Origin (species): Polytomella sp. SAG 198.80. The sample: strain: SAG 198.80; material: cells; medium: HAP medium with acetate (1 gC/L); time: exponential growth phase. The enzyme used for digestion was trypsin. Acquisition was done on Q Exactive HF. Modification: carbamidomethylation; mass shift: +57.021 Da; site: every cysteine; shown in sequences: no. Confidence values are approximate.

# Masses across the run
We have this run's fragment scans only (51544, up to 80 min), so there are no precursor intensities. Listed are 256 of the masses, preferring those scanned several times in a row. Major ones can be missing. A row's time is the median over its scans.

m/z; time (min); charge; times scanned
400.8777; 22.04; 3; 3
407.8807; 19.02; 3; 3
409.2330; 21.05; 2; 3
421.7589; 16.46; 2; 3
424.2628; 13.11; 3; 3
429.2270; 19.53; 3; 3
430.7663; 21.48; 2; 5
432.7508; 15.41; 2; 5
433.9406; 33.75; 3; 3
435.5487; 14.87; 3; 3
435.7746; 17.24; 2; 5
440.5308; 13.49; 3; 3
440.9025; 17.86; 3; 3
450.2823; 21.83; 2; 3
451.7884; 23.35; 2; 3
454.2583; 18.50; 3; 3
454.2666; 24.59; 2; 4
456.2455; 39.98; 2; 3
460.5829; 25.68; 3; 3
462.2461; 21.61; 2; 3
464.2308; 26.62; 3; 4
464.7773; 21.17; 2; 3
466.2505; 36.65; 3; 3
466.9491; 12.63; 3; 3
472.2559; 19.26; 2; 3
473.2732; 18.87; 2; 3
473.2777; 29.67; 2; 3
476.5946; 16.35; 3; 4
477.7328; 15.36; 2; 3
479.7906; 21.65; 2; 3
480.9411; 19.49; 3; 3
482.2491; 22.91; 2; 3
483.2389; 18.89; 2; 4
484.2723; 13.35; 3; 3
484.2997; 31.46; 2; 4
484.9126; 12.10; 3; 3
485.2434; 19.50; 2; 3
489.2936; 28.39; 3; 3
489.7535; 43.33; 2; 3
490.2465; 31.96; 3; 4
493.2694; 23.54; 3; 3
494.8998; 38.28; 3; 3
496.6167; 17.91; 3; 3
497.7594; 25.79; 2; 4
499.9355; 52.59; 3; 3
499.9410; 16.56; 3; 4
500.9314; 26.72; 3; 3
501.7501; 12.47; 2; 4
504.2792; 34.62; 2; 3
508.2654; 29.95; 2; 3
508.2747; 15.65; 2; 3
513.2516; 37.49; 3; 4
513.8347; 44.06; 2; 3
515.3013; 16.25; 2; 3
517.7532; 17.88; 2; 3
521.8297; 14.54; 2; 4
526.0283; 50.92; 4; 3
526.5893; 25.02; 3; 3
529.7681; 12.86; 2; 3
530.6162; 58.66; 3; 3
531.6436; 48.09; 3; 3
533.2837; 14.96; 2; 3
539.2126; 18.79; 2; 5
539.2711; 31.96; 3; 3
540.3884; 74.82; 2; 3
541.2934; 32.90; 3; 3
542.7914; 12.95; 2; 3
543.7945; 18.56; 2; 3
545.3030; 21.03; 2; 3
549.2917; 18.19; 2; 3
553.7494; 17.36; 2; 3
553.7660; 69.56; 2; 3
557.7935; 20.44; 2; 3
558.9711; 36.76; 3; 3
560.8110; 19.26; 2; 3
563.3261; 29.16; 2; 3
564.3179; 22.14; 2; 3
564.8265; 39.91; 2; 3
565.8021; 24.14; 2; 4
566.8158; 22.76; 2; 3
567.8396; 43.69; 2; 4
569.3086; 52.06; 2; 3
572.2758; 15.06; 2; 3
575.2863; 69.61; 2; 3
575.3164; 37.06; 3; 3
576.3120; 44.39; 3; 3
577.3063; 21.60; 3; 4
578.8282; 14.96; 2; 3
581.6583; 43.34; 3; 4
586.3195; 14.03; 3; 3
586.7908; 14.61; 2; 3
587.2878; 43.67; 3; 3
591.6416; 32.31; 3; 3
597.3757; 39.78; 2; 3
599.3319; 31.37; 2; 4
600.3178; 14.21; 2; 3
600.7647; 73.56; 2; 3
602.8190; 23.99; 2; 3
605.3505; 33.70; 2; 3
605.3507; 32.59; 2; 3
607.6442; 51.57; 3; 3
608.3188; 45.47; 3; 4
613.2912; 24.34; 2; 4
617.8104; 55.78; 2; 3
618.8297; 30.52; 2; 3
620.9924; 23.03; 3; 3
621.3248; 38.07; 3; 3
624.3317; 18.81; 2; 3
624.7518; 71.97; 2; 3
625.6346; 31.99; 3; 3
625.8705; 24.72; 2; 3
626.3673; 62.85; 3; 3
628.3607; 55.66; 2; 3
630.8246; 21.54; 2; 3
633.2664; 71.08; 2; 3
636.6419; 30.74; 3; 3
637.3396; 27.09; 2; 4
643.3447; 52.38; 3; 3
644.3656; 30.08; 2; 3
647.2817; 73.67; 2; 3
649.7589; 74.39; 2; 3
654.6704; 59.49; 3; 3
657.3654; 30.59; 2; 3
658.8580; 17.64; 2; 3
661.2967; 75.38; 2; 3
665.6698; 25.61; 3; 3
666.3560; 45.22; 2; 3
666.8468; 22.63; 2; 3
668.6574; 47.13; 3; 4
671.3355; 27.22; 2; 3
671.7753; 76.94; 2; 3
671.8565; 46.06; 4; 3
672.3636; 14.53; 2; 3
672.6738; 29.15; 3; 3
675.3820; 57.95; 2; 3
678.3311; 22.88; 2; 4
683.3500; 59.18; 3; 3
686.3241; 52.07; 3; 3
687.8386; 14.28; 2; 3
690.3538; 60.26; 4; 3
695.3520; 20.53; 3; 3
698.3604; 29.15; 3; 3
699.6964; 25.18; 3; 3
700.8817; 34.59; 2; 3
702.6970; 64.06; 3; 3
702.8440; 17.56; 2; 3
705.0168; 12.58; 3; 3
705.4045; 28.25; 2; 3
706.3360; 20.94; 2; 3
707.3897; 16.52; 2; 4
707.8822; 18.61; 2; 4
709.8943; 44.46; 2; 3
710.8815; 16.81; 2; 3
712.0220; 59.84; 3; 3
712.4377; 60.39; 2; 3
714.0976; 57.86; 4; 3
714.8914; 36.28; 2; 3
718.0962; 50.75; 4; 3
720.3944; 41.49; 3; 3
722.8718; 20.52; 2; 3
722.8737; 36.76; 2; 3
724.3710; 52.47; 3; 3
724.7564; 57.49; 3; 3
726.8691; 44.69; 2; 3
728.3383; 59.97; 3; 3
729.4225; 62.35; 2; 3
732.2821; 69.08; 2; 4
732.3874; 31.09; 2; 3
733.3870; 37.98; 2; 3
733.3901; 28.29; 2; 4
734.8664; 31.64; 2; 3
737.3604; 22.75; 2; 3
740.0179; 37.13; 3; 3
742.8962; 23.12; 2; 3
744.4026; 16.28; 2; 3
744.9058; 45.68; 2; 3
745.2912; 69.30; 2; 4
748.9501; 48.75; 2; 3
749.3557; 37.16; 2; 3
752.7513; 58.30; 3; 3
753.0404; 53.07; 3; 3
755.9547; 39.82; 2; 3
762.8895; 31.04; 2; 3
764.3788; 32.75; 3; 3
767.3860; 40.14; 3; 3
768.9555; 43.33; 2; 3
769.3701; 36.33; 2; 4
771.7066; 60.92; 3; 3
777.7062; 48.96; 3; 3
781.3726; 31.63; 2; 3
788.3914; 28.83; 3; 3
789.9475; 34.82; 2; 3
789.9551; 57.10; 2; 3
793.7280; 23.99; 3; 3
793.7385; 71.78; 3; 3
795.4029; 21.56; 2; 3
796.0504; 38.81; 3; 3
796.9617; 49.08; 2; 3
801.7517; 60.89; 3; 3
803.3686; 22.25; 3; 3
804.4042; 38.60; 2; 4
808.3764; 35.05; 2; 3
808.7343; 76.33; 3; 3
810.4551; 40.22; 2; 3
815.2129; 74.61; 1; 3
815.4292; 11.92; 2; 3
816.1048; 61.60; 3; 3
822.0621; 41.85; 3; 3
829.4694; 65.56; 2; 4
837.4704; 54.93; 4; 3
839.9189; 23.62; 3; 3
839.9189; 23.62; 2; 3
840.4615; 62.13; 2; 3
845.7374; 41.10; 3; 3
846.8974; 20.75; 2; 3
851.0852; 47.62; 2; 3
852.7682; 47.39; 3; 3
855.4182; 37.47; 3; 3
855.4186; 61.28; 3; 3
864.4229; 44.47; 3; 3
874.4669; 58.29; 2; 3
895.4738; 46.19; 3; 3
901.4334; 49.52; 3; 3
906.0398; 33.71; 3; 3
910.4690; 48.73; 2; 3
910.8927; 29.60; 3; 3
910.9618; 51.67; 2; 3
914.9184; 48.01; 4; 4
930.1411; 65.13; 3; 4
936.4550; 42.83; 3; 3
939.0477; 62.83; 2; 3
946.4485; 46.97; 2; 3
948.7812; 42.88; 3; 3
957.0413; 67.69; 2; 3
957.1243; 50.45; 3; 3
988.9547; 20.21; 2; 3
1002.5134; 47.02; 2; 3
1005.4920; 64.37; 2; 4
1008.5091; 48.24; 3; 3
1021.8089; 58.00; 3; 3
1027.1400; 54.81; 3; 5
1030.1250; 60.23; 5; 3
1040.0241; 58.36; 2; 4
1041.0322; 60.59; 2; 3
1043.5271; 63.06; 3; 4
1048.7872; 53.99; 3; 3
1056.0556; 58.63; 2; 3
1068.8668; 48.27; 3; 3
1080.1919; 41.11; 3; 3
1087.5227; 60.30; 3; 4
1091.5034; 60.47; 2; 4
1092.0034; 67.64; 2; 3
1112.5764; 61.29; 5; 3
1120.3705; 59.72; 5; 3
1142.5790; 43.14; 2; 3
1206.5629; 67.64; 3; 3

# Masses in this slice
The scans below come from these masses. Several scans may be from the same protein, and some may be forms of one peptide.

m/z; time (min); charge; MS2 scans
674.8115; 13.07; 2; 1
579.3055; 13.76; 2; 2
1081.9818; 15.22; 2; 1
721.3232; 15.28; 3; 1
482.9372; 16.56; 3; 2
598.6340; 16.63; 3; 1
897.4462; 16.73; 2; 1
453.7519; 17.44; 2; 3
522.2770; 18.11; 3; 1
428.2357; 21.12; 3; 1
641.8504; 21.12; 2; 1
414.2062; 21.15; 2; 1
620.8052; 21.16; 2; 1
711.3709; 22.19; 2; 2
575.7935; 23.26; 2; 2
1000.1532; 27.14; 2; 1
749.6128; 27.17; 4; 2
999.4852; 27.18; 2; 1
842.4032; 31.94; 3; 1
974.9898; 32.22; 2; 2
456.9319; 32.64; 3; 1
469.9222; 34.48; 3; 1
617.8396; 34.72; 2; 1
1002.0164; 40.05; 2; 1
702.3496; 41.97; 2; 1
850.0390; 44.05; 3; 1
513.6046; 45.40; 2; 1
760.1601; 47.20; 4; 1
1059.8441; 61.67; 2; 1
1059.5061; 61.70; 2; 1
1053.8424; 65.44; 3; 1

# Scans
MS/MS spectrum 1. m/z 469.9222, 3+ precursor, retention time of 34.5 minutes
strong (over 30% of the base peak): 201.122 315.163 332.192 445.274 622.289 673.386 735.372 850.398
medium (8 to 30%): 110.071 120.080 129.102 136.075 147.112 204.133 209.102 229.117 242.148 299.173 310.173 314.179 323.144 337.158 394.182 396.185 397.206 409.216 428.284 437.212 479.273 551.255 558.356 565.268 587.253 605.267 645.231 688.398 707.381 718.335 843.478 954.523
Top candidate: DLAHQGLDLIQGK, 99%
Source protein: T-complex protein 1 subunit alpha (PPAR00522_LOCUS1651, A0A7S0UNY5, Polytomella parva)
Identified fragments:
110.071 Imm-H
129.102 y1-H2O
147.112 y1
201.122 a2
204.133 y2
209.102 AH internal
229.117 b2
242.148 IQ internal
314.179 y3-H2O
315.163 y3-NH3
323.144 HQG internal
332.192 y3
337.158 AHQ internal
394.182 AHQG internal
409.216 a4
437.212 b4
445.274 y4
558.356 y5
565.268 b5
605.267 b6-NH3
622.289 b6
673.386 y6
707.381 a7
735.372 b7
850.398 b8
954.523 y9-NH3

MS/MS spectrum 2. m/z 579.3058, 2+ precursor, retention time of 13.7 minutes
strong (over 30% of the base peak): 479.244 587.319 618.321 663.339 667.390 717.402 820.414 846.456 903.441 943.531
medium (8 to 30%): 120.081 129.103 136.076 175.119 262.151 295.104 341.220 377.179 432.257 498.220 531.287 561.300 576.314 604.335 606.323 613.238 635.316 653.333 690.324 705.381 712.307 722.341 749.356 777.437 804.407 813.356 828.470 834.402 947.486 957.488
Top candidate: SIHDSLCVVK, 90%
Source protein: T-complex protein 1 subunit alpha (PPAR00522_LOCUS1651, A0A7S0UNY5, Polytomella parva)
Identified fragments:
129.103 y1-H2O
479.244 y8++
635.316 b6-H2O
653.333 b6
813.356 b7
820.414 y7
957.488 y8

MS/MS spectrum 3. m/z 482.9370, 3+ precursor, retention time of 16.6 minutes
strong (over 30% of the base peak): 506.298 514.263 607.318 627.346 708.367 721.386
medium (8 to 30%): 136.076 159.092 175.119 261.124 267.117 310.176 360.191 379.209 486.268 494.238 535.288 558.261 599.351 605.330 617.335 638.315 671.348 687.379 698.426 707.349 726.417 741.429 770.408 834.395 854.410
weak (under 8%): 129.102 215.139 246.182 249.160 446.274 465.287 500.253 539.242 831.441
Top candidate: IRDELVSQPYVK, 90%
Source protein: 3-phosphoshikimate 1-carboxyvinyltransferase (PPAR00522_LOCUS12681, A0A7S0YHR7, Polytomella parva)
Identified fragments:
129.102 y1-H2O
136.076 Imm-Y
246.182 y2
261.124 PY internal
360.191 PYV internal
486.268 a4
506.298 y4
514.263 b4
599.351 a5
617.335 y5-NH3
627.346 b5
721.386 y6
726.417 b6

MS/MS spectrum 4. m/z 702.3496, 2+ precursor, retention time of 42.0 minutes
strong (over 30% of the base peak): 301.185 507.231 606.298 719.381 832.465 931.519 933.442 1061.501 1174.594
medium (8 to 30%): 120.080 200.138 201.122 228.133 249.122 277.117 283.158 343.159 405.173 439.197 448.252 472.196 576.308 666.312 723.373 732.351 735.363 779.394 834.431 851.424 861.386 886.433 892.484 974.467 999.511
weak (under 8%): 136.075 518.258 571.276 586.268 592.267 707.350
Top candidate: FEQIYFGAFPGK, 99%
Source protein: acetate--CoA ligase (PPAR00522_LOCUS4454, A0A7S0USI9, Polytomella parva)
Identified fragments:
120.080 Imm-F
136.075 Imm-Y
249.122 a2
277.117 b2
301.185 y3
405.173 b3
439.197 YFGA internal
448.252 y4
518.258 b4
576.308 y6
723.373 y7
886.433 y8
999.511 y9

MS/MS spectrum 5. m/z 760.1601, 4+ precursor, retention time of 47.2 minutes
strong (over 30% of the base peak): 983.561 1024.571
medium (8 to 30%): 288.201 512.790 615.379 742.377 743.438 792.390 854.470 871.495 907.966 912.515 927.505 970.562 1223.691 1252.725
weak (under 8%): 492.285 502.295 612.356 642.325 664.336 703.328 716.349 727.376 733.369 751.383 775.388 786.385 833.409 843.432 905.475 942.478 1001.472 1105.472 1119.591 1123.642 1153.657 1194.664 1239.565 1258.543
Top candidate: IATKEEKELGDVSTLAEPGVVQQLVDLR, 90%
Source protein: acetate--CoA ligase (PPAR00522_LOCUS4454, A0A7S0USI9, Polytomella parva)
Identified fragments:
288.201 y2
502.295 y4
612.356 y11++
615.379 y5
742.377 b14-H2O++
743.438 y6
751.383 b14++
854.470 y7-NH3
871.495 y7
907.966 b17++
912.515 y17++
970.562 y8
1024.571 b9-H2O
1119.591 y21++

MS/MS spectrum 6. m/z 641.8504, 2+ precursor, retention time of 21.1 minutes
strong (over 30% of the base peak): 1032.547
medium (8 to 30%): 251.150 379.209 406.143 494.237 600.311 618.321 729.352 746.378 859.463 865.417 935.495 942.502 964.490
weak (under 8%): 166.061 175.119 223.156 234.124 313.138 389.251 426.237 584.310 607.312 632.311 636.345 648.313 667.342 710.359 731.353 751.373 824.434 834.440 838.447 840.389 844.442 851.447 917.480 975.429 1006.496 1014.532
Top candidate: LHPTNIIN(+0.98)GFR, 99%
Source protein: T-complex protein 1 subunit alpha (PPAR00522_LOCUS1651, A0A7S0UNY5, Polytomella parva)
Identified fragments:
175.119 y1
223.156 a2
251.150 b2
379.209 y3
426.237 PTNI internal
494.237 y4
834.440 y7
917.480 y8-H2O
935.495 y8
1014.532 y9-H2O
1032.547 y9

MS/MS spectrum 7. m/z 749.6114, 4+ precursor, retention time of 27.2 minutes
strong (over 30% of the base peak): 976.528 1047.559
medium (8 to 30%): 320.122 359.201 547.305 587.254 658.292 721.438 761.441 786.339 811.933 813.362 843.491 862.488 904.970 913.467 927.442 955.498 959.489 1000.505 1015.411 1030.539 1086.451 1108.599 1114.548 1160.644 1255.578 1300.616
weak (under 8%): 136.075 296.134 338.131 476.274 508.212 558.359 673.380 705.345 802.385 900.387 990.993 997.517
Top candidate: SAHYQAQNDATGESKDLAHQGLDLIQGK, 90%
Source protein: T-complex protein 1 subunit alpha (PPAR00522_LOCUS1651, A0A7S0UNY5, Polytomella parva)
Identified fragments:
136.075 Imm-Y
296.134 b3
508.212 b9++
558.359 y5
587.254 b5
658.292 b6
673.380 y6
786.339 b7
811.933 y15++
813.362 b23+++
843.491 y8
900.387 b8
904.970 y17++
955.498 y18++
990.993 y19++
1015.411 b9
1086.451 b10
1108.599 y10
Probably mixed in: SSYIANTTIASIEK, charge 2, m/z 749.39; its peaks: b3 338.131, y5 547.305, y9 976.528, y10 1047.559, y11 1160.644

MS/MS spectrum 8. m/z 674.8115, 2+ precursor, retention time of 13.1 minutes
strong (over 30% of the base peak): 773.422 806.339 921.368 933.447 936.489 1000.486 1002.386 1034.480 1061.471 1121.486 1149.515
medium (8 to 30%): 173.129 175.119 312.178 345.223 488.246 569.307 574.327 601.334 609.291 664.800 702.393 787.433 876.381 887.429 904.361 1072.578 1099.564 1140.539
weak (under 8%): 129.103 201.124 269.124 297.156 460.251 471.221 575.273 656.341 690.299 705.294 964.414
Top candidate: AGVSIDTYDDHR, 99%
Source protein: 3-phosphoshikimate 1-carboxyvinyltransferase (PPAR00522_LOCUS12681, A0A7S0YHR7, Polytomella parva)
Identified fragments:
175.119 y1
297.156 b4-H2O
312.178 y2
705.294 y5
806.339 y6
921.368 y7
1121.486 y9

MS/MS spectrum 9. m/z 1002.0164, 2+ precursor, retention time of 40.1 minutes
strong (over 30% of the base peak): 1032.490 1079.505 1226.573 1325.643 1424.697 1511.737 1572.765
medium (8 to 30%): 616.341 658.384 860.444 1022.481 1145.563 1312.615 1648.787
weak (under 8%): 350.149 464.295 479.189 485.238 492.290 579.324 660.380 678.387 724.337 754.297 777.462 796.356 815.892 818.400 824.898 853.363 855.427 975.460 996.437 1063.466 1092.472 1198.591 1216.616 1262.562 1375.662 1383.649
Top candidate: IGAIHSVVFGGFSDEALAGR, 90%
Source protein: acetate--CoA ligase (PPAR00522_LOCUS4454, A0A7S0USI9, Polytomella parva)
Identified fragments:
464.295 a5
492.290 b5
579.324 b6
616.341 y6
660.380 b7-H2O
678.387 b7
777.462 b8
815.892 y16-H2O++
818.400 y8
824.898 y16++
1022.481 y10
1079.505 y11
1226.573 y12
1325.643 y13
1424.697 y14
1511.737 y15
1648.787 y16

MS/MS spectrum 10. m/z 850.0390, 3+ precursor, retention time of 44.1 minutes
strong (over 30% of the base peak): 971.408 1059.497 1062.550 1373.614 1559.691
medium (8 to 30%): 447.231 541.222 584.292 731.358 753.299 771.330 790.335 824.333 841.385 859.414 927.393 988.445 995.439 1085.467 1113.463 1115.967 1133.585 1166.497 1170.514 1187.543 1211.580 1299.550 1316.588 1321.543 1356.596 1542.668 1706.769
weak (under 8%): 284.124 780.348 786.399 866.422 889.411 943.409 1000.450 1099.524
Top candidate: QSLDDPDAFWGEQAEQFHWNK, 99%
Source protein: acetate--CoA ligase (PPAR00522_LOCUS4454, A0A7S0USI9, Polytomella parva)
Identified fragments:
284.124 PDA internal
447.231 y3
541.222 b5-H2O
584.292 y4
731.358 y5
753.299 b7-H2O
771.330 y12-H2O++
780.348 y12++
824.333 b8-H2O
859.414 y6
889.411 y14++
971.408 b9-H2O
988.445 y7
995.439 y16++
1059.497 y8
1170.514 y9-NH3
1187.543 y9
1299.550 y10-NH3
1316.588 y10
1356.596 y11-NH3
1373.614 y11
1559.691 y12
1706.769 y13

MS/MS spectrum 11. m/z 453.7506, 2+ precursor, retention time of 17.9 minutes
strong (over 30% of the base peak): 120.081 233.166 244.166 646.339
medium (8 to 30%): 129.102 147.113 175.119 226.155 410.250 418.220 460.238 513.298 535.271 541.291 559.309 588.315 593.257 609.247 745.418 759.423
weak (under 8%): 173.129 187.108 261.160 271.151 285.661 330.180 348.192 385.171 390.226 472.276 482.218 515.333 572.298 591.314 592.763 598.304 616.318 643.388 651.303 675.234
Top candidate: FLSVTDPK, 99%
Source protein: Histidine kinase/HSP90-like ATPase domain-containing protein (PPAR00522_LOCUS21960, A0A7S0VLQ9, Polytomella parva)
Identified fragments:
120.081 Imm-F
129.102 y1-H2O
147.113 y1
187.108 SV internal
226.155 y2-H2O
233.166 a2
244.166 y2
261.160 b2
271.151 y5-H2O++
330.180 b3-H2O
348.192 b3
460.238 y4
559.309 y5
646.339 y6
759.423 y7

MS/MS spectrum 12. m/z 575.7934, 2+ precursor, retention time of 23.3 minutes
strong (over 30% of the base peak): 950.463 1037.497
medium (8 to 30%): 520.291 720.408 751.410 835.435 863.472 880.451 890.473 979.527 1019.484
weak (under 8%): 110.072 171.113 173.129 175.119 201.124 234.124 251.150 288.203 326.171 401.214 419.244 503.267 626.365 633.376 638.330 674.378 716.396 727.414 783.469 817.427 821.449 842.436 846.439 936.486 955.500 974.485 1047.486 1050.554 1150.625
Top candidate: ISDDSITMIR, 99%
Source protein: T-complex protein 1 subunit alpha (PPAR00522_LOCUS1651, A0A7S0UNY5, Polytomella parva)
Identified fragments:
173.129 a2
175.119 y1
201.124 b2
288.203 y2
419.244 y3
503.267 y4-NH3
520.291 y4
633.376 y5
720.408 y6
817.427 y7-H2O
835.435 y7
950.463 y8
1019.484 y9-H2O
1037.497 y9

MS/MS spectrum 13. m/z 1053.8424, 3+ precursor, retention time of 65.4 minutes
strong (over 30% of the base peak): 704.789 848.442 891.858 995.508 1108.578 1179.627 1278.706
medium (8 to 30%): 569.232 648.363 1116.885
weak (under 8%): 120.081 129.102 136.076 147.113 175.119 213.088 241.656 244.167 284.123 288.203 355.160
Top candidate: AIDHDCNDIPDAAMTAAVVALFAEGTTTIR, 90%
Source protein: 3-phosphoshikimate 1-carboxyvinyltransferase (PPAR00522_LOCUS12681, A0A7S0YHR7, Polytomella parva)
Identified fragments:
120.081 Imm-F
175.119 y1
284.123 PDA internal
288.203 y2
355.160 PDAA internal
648.363 y6
704.789 b13++
848.442 y8
891.858 b17++
995.508 y9
1108.578 y10
1179.627 y11
1278.706 y12

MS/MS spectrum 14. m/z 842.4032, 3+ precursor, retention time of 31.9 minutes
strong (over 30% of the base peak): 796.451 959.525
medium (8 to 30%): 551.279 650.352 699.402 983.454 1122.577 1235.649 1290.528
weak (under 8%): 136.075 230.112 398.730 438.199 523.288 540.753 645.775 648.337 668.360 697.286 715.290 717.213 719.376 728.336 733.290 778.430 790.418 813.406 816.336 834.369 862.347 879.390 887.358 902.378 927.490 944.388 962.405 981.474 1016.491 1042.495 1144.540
Top candidate: TQDETSATQEQALYYPPENIVK, 90%
Source protein: acetate--CoA ligase (PPAR00522_LOCUS4454, A0A7S0USI9, Polytomella parva)
Identified fragments:
136.075 Imm-Y
230.112 b2
398.730 y7++
438.199 PPEN internal
551.279 PPENI internal
650.352 PPENIV internal
699.402 y6
715.290 b7-H2O
733.290 b7
778.430 y7-H2O
796.451 y7
816.336 b8-H2O
944.388 b9-H2O
959.525 y8
962.405 b9
1122.577 y9
1235.649 y10
1290.528 b12

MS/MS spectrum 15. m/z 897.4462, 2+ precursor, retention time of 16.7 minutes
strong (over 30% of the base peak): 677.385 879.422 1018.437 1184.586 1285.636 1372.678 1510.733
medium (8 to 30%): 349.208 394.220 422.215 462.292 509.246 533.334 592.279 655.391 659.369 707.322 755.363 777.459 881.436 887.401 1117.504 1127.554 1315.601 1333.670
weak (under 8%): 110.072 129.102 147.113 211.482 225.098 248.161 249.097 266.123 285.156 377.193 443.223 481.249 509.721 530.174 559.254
Top candidate: GVQHSTGGYMVGSALTTK, 99%
Source protein: acetate--CoA ligase (PPAR00522_LOCUS4454, A0A7S0USI9, Polytomella parva)
Identified fragments:
110.072 Imm-H
129.102 a2
147.113 y1
225.098 HS internal
248.161 y2
266.123 QH internal
285.156 b3
349.208 y3
394.220 a4
422.215 b4
462.292 y4
481.249 a5
509.246 b5
509.721 b10++
533.334 y5
559.254 b11++
592.279 b6-H2O
659.369 y7-H2O
677.385 y7
707.322 b8-NH3
755.363 y15++
887.401 b9
1018.437 b10
1117.504 b11
1184.586 y12
1285.636 y13
1372.678 y14

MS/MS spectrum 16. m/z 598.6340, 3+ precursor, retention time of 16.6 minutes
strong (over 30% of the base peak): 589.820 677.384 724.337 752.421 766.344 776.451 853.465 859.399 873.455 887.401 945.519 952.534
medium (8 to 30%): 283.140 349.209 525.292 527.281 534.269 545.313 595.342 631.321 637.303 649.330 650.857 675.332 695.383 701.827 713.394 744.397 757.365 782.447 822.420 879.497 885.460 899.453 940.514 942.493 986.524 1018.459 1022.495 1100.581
Same neutral mass as scan 15, at another charge and at about the same time. Shared peaks include that scan's b9, y3 and y7.
Top candidate: GVQHSTGGYMVGSALTTK, 90%
Source protein: acetate--CoA ligase (PPAR00522_LOCUS4454, A0A7S0USI9, Polytomella parva)
Identified fragments:
349.209 y3
677.384 y7
724.337 b8
776.451 y8
887.401 b9

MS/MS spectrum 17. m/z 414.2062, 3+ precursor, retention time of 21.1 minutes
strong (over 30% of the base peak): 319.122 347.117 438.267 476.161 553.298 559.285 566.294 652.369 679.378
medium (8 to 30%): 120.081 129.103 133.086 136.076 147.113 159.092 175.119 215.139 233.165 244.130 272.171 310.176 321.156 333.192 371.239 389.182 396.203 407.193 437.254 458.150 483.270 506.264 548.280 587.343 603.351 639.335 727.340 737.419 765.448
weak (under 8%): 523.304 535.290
Top candidate: CWEIVDKYK, 99%
Source protein: acetate--CoA ligase (PPAR00522_LOCUS4454, A0A7S0USI9, Polytomella parva)
Identified fragments:
129.103 y1-H2O
136.076 Imm-Y
147.113 y1
159.092 Imm-W
244.130 DK internal
310.176 y2
319.122 a2
347.117 b2
407.193 DKY internal
438.267 y3
458.150 b3-H2O
476.161 b3
506.264 VDKY internal
535.290 y4-H2O
553.298 y4
652.369 y5
765.448 y6

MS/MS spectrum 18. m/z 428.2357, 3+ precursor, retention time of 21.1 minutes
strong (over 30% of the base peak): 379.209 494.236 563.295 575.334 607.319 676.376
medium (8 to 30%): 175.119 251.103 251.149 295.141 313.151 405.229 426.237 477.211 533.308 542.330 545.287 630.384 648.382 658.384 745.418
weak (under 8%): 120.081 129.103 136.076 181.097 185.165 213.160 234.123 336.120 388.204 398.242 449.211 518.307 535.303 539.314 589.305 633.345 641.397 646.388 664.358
Same neutral mass as scan 6, in a different charge state and at about the same time. Recurring here: scan 6's b2, y1, y3 and y4.
Top candidate: LHPTNIIN(+0.98)GFR, 99%
Source protein: T-complex protein 1 subunit alpha (PPAR00522_LOCUS1651, A0A7S0UNY5, Polytomella parva)
Identified fragments:
120.081 Imm-F
175.119 y1
251.149 b2
295.141 PTN-H2O internal
313.151 PTN internal
379.209 y3
426.237 PTNI internal
477.211 y4-NH3
494.236 y4
539.314 PTNII internal
545.287 b5-H2O
563.295 b5
607.319 y5
648.382 a6
676.376 b6

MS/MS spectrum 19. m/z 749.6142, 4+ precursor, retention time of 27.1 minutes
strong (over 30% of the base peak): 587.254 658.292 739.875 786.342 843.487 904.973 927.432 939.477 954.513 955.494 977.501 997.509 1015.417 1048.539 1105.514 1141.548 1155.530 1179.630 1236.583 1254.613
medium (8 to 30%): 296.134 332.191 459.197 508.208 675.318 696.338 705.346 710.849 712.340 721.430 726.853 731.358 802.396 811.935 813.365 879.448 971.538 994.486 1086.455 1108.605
The same precursor as scan 7 and at about the same time. Shared peaks include that scan's b9++, b10, b23+++, y8, y10, y15++, y17++ and y18++.
Top candidate: SAHYQAQNDATGESKDLAHQGLDLIQGK, 99%
Source protein: T-complex protein 1 subunit alpha (PPAR00522_LOCUS1651, A0A7S0UNY5, Polytomella parva)
Identified fragments:
296.134 b3
332.191 y3
459.197 b4
508.208 b9++
587.254 b5
658.292 b6
786.342 b7
811.935 y15++
813.365 b23+++
843.487 y8
904.973 y17++
954.513 y9-NH3
955.494 y18++
971.538 y9
1015.417 b9
1048.539 y20++
1086.455 b10
1108.605 y10
1179.630 y11

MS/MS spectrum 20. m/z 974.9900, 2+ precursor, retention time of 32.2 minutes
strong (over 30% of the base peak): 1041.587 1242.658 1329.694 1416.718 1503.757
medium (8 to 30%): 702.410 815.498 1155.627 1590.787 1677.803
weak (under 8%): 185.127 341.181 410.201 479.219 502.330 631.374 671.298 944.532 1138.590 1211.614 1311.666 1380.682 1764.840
Top candidate: SNPAYADRLISEVSSSPR, 30%
Source protein: Uncharacterized protein (PPAR00522_LOCUS21272, A0A7S0YSW5, Polytomella parva), if the peptide is right
Identified fragments:
1416.718 b13
1503.757 b14
1590.787 b15
1677.803 b16

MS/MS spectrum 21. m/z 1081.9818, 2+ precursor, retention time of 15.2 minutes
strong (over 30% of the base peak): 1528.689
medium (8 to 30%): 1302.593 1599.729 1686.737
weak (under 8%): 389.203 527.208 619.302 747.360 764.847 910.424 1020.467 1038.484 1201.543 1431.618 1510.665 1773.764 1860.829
Top candidate: ATESSSAPETYQYQTEVDR at M+1, 99%
Source protein: Histidine kinase/HSP90-like ATPase domain-containing protein (PPAR00522_LOCUS21960, A0A7S0VLQ9, Polytomella parva)
Identified fragments:
619.302 y5
747.360 y6
764.847 y12++
910.424 y7
1020.467 y8-H2O
1038.484 y8
1201.543 y9
1302.593 y10
1431.618 y11
1510.665 y12-H2O
1528.689 y12
1599.729 y13
1686.737 y14
1860.829 y16

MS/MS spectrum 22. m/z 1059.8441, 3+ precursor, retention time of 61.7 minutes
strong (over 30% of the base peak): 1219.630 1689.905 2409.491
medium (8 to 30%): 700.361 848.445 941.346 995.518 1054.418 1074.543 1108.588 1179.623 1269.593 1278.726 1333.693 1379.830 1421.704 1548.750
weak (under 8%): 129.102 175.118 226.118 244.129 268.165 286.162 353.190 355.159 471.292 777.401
Top candidate: AIDHDCNDIPDAAM(+15.99)TAAVVALFAEGTTTIR at M+2, 90%
Source protein: 3-phosphoshikimate 1-carboxyvinyltransferase (PPAR00522_LOCUS12681, A0A7S0YHR7, Polytomella parva)
Identified fragments:
175.118 y1
226.118 TAA-H2O internal
244.129 TAA internal
355.159 PDAA internal
777.401 y7
848.445 y8
941.346 b8
995.518 y9
1054.418 b9
1108.588 y10
1179.623 y11
1278.726 y12

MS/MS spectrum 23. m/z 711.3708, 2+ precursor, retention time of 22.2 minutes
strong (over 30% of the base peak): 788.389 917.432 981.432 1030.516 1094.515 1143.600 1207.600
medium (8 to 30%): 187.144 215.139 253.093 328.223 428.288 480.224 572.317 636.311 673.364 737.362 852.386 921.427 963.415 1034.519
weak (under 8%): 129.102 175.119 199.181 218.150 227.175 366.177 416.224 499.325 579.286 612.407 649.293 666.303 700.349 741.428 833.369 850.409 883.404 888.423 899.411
Top candidate: TIIIEDTGVGM(+15.99)TR, 99%
Source protein: Histidine kinase/HSP90-like ATPase domain-containing protein (PPAR00522_LOCUS21960, A0A7S0VLQ9, Polytomella parva)
Identified fragments:
175.119 y1
187.144 a2
215.139 b2
328.223 b3
416.224 y4-CH4SO
480.224 y4
572.317 y6-CH4SO
579.286 y5
636.311 y6
673.364 y7-CH4SO
737.362 y7
788.389 y8-CH4SO
852.386 y8
917.432 y9-CH4SO
963.415 y9-H2O
981.432 y9
1030.516 y10-CH4SO
1094.515 y10
1143.600 y11-CH4SO
1207.600 y11

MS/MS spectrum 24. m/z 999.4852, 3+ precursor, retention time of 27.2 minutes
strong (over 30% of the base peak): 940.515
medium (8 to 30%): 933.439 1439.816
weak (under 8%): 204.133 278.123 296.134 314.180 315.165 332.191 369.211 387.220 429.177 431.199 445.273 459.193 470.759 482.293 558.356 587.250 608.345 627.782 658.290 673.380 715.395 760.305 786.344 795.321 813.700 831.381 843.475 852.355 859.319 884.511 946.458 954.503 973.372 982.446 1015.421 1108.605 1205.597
Top candidate: SAHYQAQNDATGESKDLAHQGLDLIQGK at M+1, 85%
Source protein: T-complex protein 1 subunit alpha (PPAR00522_LOCUS1651, A0A7S0UNY5, Polytomella parva)
Identified fragments:
204.133 y2
278.123 b3-H2O
296.134 b3
314.180 y3-H2O
315.165 y3-NH3
332.191 y3
431.199 a4
445.273 y4
459.193 b4
558.356 y5
587.250 b5
658.290 b6
673.380 y6
786.344 b7
843.475 y8
852.355 b16++
946.458 y26+++
954.503 y9-NH3
1015.421 b9
1108.605 y10

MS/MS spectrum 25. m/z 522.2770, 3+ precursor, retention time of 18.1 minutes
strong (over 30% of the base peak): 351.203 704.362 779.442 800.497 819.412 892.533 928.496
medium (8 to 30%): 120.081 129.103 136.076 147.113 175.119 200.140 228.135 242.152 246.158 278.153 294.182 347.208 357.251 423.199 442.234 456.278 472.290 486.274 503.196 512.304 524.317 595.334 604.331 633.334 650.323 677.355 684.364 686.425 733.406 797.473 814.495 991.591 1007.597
Top candidate: ACAEAAVIGVEHPIK, 90%
Source protein: acetate--CoA ligase (PPAR00522_LOCUS4454, A0A7S0USI9, Polytomella parva)
Identified fragments:
129.103 y1-H2O
147.113 y1
242.152 AAV internal
357.251 y3
423.199 GVEH internal
503.196 b5
779.442 y7
892.533 y8
991.591 y9

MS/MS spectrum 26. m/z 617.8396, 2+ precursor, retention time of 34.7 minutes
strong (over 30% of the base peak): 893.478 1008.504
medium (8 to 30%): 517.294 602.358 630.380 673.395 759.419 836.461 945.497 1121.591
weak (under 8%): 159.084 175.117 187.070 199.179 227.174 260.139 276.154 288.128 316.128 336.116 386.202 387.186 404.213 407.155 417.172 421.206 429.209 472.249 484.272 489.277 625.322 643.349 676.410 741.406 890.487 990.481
Top candidate: LLDGYALNLSR, 99%
Source protein: T-complex protein 1 subunit alpha (PPAR00522_LOCUS1651, A0A7S0UNY5, Polytomella parva)
Identified fragments:
175.117 y1
199.179 a2
227.174 b2
336.116 DGY internal
407.155 DGYA internal
472.249 y4-NH3
489.277 y4
602.358 y5
673.395 y6
836.461 y7
893.478 y8
1008.504 y9
1121.591 y10

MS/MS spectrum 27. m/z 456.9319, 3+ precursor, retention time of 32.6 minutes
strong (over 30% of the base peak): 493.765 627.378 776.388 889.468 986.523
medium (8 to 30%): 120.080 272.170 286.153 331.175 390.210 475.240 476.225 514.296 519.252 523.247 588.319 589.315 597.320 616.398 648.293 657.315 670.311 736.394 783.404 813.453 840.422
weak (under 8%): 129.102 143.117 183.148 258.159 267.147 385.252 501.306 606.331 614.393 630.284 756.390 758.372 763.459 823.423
Top candidate: VLGIPLKEEWGK, 99%
Source protein: 3-phosphoshikimate 1-carboxyvinyltransferase (PPAR00522_LOCUS12681, A0A7S0YHR7, Polytomella parva)
Identified fragments:
129.102 y1-H2O
390.210 y3
493.765 y8++
519.252 y4
597.320 PLKEE internal
630.284 y5-H2O
648.293 y5
758.372 y6-H2O
776.388 y6
889.468 y7
986.523 y8

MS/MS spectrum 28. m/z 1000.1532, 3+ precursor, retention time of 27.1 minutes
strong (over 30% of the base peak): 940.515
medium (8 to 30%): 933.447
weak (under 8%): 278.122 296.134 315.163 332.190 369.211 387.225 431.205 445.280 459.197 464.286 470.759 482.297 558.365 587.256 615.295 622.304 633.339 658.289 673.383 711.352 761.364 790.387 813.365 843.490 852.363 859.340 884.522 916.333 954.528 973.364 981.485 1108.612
Top candidate: SAHYQAQNDATGESKDLAHQGLDLIQGK at M+3, 85%
Source protein: T-complex protein 1 subunit alpha (PPAR00522_LOCUS1651, A0A7S0UNY5, Polytomella parva)
Identified fragments:
278.122 b3-H2O
296.134 b3
315.163 y3-NH3
332.190 y3
431.205 a4
445.280 y4
459.197 b4
558.365 y5
587.256 b5
658.289 b6
673.383 y6
843.490 y8
852.363 b16++
954.528 y9-NH3
1108.612 y10

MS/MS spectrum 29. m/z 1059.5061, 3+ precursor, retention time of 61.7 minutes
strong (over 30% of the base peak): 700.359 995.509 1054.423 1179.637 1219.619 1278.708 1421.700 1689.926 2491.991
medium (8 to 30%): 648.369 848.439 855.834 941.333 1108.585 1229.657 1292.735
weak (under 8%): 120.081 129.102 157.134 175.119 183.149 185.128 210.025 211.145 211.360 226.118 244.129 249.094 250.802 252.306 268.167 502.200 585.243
Top candidate: AIDHDCNDIPDAAM(+15.99)TAAVVALFAEGTTTIR at M+1, 90%
Source protein: 3-phosphoshikimate 1-carboxyvinyltransferase (PPAR00522_LOCUS12681, A0A7S0YHR7, Polytomella parva)
Identified fragments:
120.081 Imm-F
157.134 a2
175.119 y1
183.149 IP-CO internal
185.128 b2
211.145 IP internal
226.118 TAA-H2O internal
244.129 TAA internal
648.369 y6
848.439 y8
855.834 b16-NH3++
941.333 b8
995.509 y9
1054.423 b9
1108.585 y10
1179.637 y11
1278.708 y12

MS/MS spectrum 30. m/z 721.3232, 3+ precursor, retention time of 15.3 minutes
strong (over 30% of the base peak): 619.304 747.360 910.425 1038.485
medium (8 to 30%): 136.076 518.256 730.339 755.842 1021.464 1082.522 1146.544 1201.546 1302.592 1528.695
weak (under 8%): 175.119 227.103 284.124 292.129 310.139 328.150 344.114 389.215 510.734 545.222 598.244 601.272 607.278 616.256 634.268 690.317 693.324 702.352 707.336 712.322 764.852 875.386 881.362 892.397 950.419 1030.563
Top candidate: ATESSSAPETYQYQTEVDR, 99%
Source protein: Histidine kinase/HSP90-like ATPase domain-containing protein (PPAR00522_LOCUS21960, A0A7S0VLQ9, Polytomella parva)
Identified fragments:
136.076 Imm-Y
175.119 y1
227.103 PE internal
284.124 b3-H2O
292.129 YQ internal
310.139 PET-H2O internal
328.150 PET internal
389.215 y3
518.256 y4
545.222 b6-H2O
601.272 y9++
616.256 b7-H2O
619.304 y5
634.268 b7
730.339 y6-NH3
747.360 y6
755.842 y12-H2O++
764.852 y12++
910.425 y7
1021.464 y8-NH3
1038.485 y8
1201.546 y9
1302.592 y10
1528.695 y12

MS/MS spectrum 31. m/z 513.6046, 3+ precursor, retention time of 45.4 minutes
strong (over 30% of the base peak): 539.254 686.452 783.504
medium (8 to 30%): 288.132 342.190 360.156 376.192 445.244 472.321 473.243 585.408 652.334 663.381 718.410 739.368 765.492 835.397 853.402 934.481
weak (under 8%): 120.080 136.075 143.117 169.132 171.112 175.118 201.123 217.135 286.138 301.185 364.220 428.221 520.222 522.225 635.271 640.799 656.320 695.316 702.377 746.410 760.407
Top candidate: LMDIIVNSLYSNR at M+1, 99%
Source protein: Histidine kinase/HSP90-like ATPase domain-containing protein (PPAR00522_LOCUS21960, A0A7S0VLQ9, Polytomella parva)
Identified fragments:
136.075 Imm-Y
175.118 y1
201.123 SL internal
217.135 a2
360.156 b3
376.192 y3
445.244 a4
473.243 b4
522.225 y4-NH3
539.254 y4
652.334 y5
739.368 y6
835.397 y7-H2O
853.402 y7

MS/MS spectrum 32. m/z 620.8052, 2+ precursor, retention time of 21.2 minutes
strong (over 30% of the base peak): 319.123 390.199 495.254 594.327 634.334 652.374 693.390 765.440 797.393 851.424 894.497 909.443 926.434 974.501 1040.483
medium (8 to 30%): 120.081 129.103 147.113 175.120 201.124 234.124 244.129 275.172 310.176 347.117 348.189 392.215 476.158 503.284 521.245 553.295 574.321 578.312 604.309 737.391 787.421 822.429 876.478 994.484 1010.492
Same neutral mass as scan 17, at another charge and at about the same time. The peaks in common include scan 17's b2, b3, y1, y2, y4, y5 and y6.
Top candidate: CWEIVDKYK, 99%
Source protein: acetate--CoA ligase (PPAR00522_LOCUS4454, A0A7S0USI9, Polytomella parva)
Identified fragments:
129.103 y1-H2O
147.113 y1
310.176 y2
319.123 a2
347.117 b2
476.158 b3
553.295 y4
652.374 y5
765.440 y6
876.478 y7-H2O
894.497 y7

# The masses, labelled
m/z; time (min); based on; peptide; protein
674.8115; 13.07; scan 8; AGVSIDTYDDHR; 3-phosphoshikimate 1-carboxyvinyltransferase (A0A7S0YHR7)
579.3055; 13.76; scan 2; SIHDSLCVVK; T-complex protein 1 subunit alpha (A0A7S0UNY5)
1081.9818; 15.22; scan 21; ATESSSAPETYQYQTEVDR at M+1; Histidine kinase/HSP90-like ATPase domain-containing protein (A0A7S0VLQ9)
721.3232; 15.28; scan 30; ATESSSAPETYQYQTEVDR; Histidine kinase/HSP90-like ATPase domain-containing protein (A0A7S0VLQ9)
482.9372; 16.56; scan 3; IRDELVSQPYVK; 3-phosphoshikimate 1-carboxyvinyltransferase (A0A7S0YHR7)
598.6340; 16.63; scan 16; GVQHSTGGYMVGSALTTK; acetate--CoA ligase (A0A7S0USI9)
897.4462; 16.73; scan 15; GVQHSTGGYMVGSALTTK; acetate--CoA ligase (A0A7S0USI9)
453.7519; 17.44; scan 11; FLSVTDPK; Histidine kinase/HSP90-like ATPase domain-containing protein (A0A7S0VLQ9)
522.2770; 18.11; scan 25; ACAEAAVIGVEHPIK; acetate--CoA ligase (A0A7S0USI9)
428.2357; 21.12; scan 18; LHPTNIIN(+0.98)GFR; T-complex protein 1 subunit alpha (A0A7S0UNY5)
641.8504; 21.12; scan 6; LHPTNIIN(+0.98)GFR; T-complex protein 1 subunit alpha (A0A7S0UNY5)
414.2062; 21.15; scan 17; CWEIVDKYK; acetate--CoA ligase (A0A7S0USI9)
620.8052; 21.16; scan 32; CWEIVDKYK; acetate--CoA ligase (A0A7S0USI9)
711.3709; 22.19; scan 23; TIIIEDTGVGM(+15.99)TR; Histidine kinase/HSP90-like ATPase domain-containing protein (A0A7S0VLQ9)
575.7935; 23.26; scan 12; ISDDSITMIR; T-complex protein 1 subunit alpha (A0A7S0UNY5)
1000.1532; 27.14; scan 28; SAHYQAQNDATGESKDLAHQGLDLIQGK at M+3; T-complex protein 1 subunit alpha (A0A7S0UNY5)
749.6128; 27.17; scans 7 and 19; SAHYQAQNDATGESKDLAHQGLDLIQGK; T-complex protein 1 subunit alpha (A0A7S0UNY5)
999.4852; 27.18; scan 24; SAHYQAQNDATGESKDLAHQGLDLIQGK at M+1; T-complex protein 1 subunit alpha (A0A7S0UNY5)
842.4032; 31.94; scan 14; TQDETSATQEQALYYPPENIVK; acetate--CoA ligase (A0A7S0USI9)
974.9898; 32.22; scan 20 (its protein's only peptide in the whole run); SNPAYADRLISEVSSSPR (only a guess); Uncharacterized protein (A0A7S0YSW5), if the peptide is right (rests on one peptide)
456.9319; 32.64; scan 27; VLGIPLKEEWGK; 3-phosphoshikimate 1-carboxyvinyltransferase (A0A7S0YHR7)
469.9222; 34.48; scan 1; DLAHQGLDLIQGK; T-complex protein 1 subunit alpha (A0A7S0UNY5)
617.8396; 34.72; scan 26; LLDGYALNLSR; T-complex protein 1 subunit alpha (A0A7S0UNY5)
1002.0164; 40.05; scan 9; IGAIHSVVFGGFSDEALAGR; acetate--CoA ligase (A0A7S0USI9)
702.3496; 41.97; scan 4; FEQIYFGAFPGK; acetate--CoA ligase (A0A7S0USI9)
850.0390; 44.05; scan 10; QSLDDPDAFWGEQAEQFHWNK; acetate--CoA ligase (A0A7S0USI9)
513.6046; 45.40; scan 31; LMDIIVNSLYSNR at M+1; Histidine kinase/HSP90-like ATPase domain-containing protein (A0A7S0VLQ9)
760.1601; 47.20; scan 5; IATKEEKELGDVSTLAEPGVVQQLVDLR; acetate--CoA ligase (A0A7S0USI9)
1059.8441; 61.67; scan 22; AIDHDCNDIPDAAM(+15.99)TAAVVALFAEGTTTIR at M+2; 3-phosphoshikimate 1-carboxyvinyltransferase (A0A7S0YHR7)
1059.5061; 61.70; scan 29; AIDHDCNDIPDAAM(+15.99)TAAVVALFAEGTTTIR at M+1; 3-phosphoshikimate 1-carboxyvinyltransferase (A0A7S0YHR7)
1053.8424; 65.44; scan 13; AIDHDCNDIPDAAMTAAVVALFAEGTTTIR; 3-phosphoshikimate 1-carboxyvinyltransferase (A0A7S0YHR7)

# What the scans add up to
- Scans 1, 2, 6, 7, 12, 18, 19, 24, 26 and 28: 6 peptides of T-complex protein 1 subunit alpha (PPAR00522_LOCUS1651, A0A7S0UNY5, Polytomella parva). These scans cover residues 118-128, 217-227, 363-372, 398-407 and 476-503 of its 550 residues.
- Scans 3, 8, 13, 22, 27 and 29: 4 peptides of 3-phosphoshikimate 1-carboxyvinyltransferase (PPAR00522_LOCUS12681, A0A7S0YHR7, Polytomella parva). These scans cover residues 110-121, 246-257, 364-393 and 441-452 of its 492 residues.
- Scans 4, 5, 9, 10, 14, 15, 16, 17, 25 and 32: 8 peptides of acetate--CoA ligase (PPAR00522_LOCUS4454, A0A7S0USI9, Polytomella parva). These scans cover residues 2-23, 39-59, 168-187, 300-317, 370-378, 512-523, 569-583 and 646-673 of its 675 residues.
- Scans 11, 21, 23, 30 and 31: 4 peptides of Histidine kinase/HSP90-like ATPase domain-containing protein (PPAR00522_LOCUS21960, A0A7S0VLQ9, Polytomella parva). These scans cover residues 89-120, 140-147 and 167-179 of its 201 residues.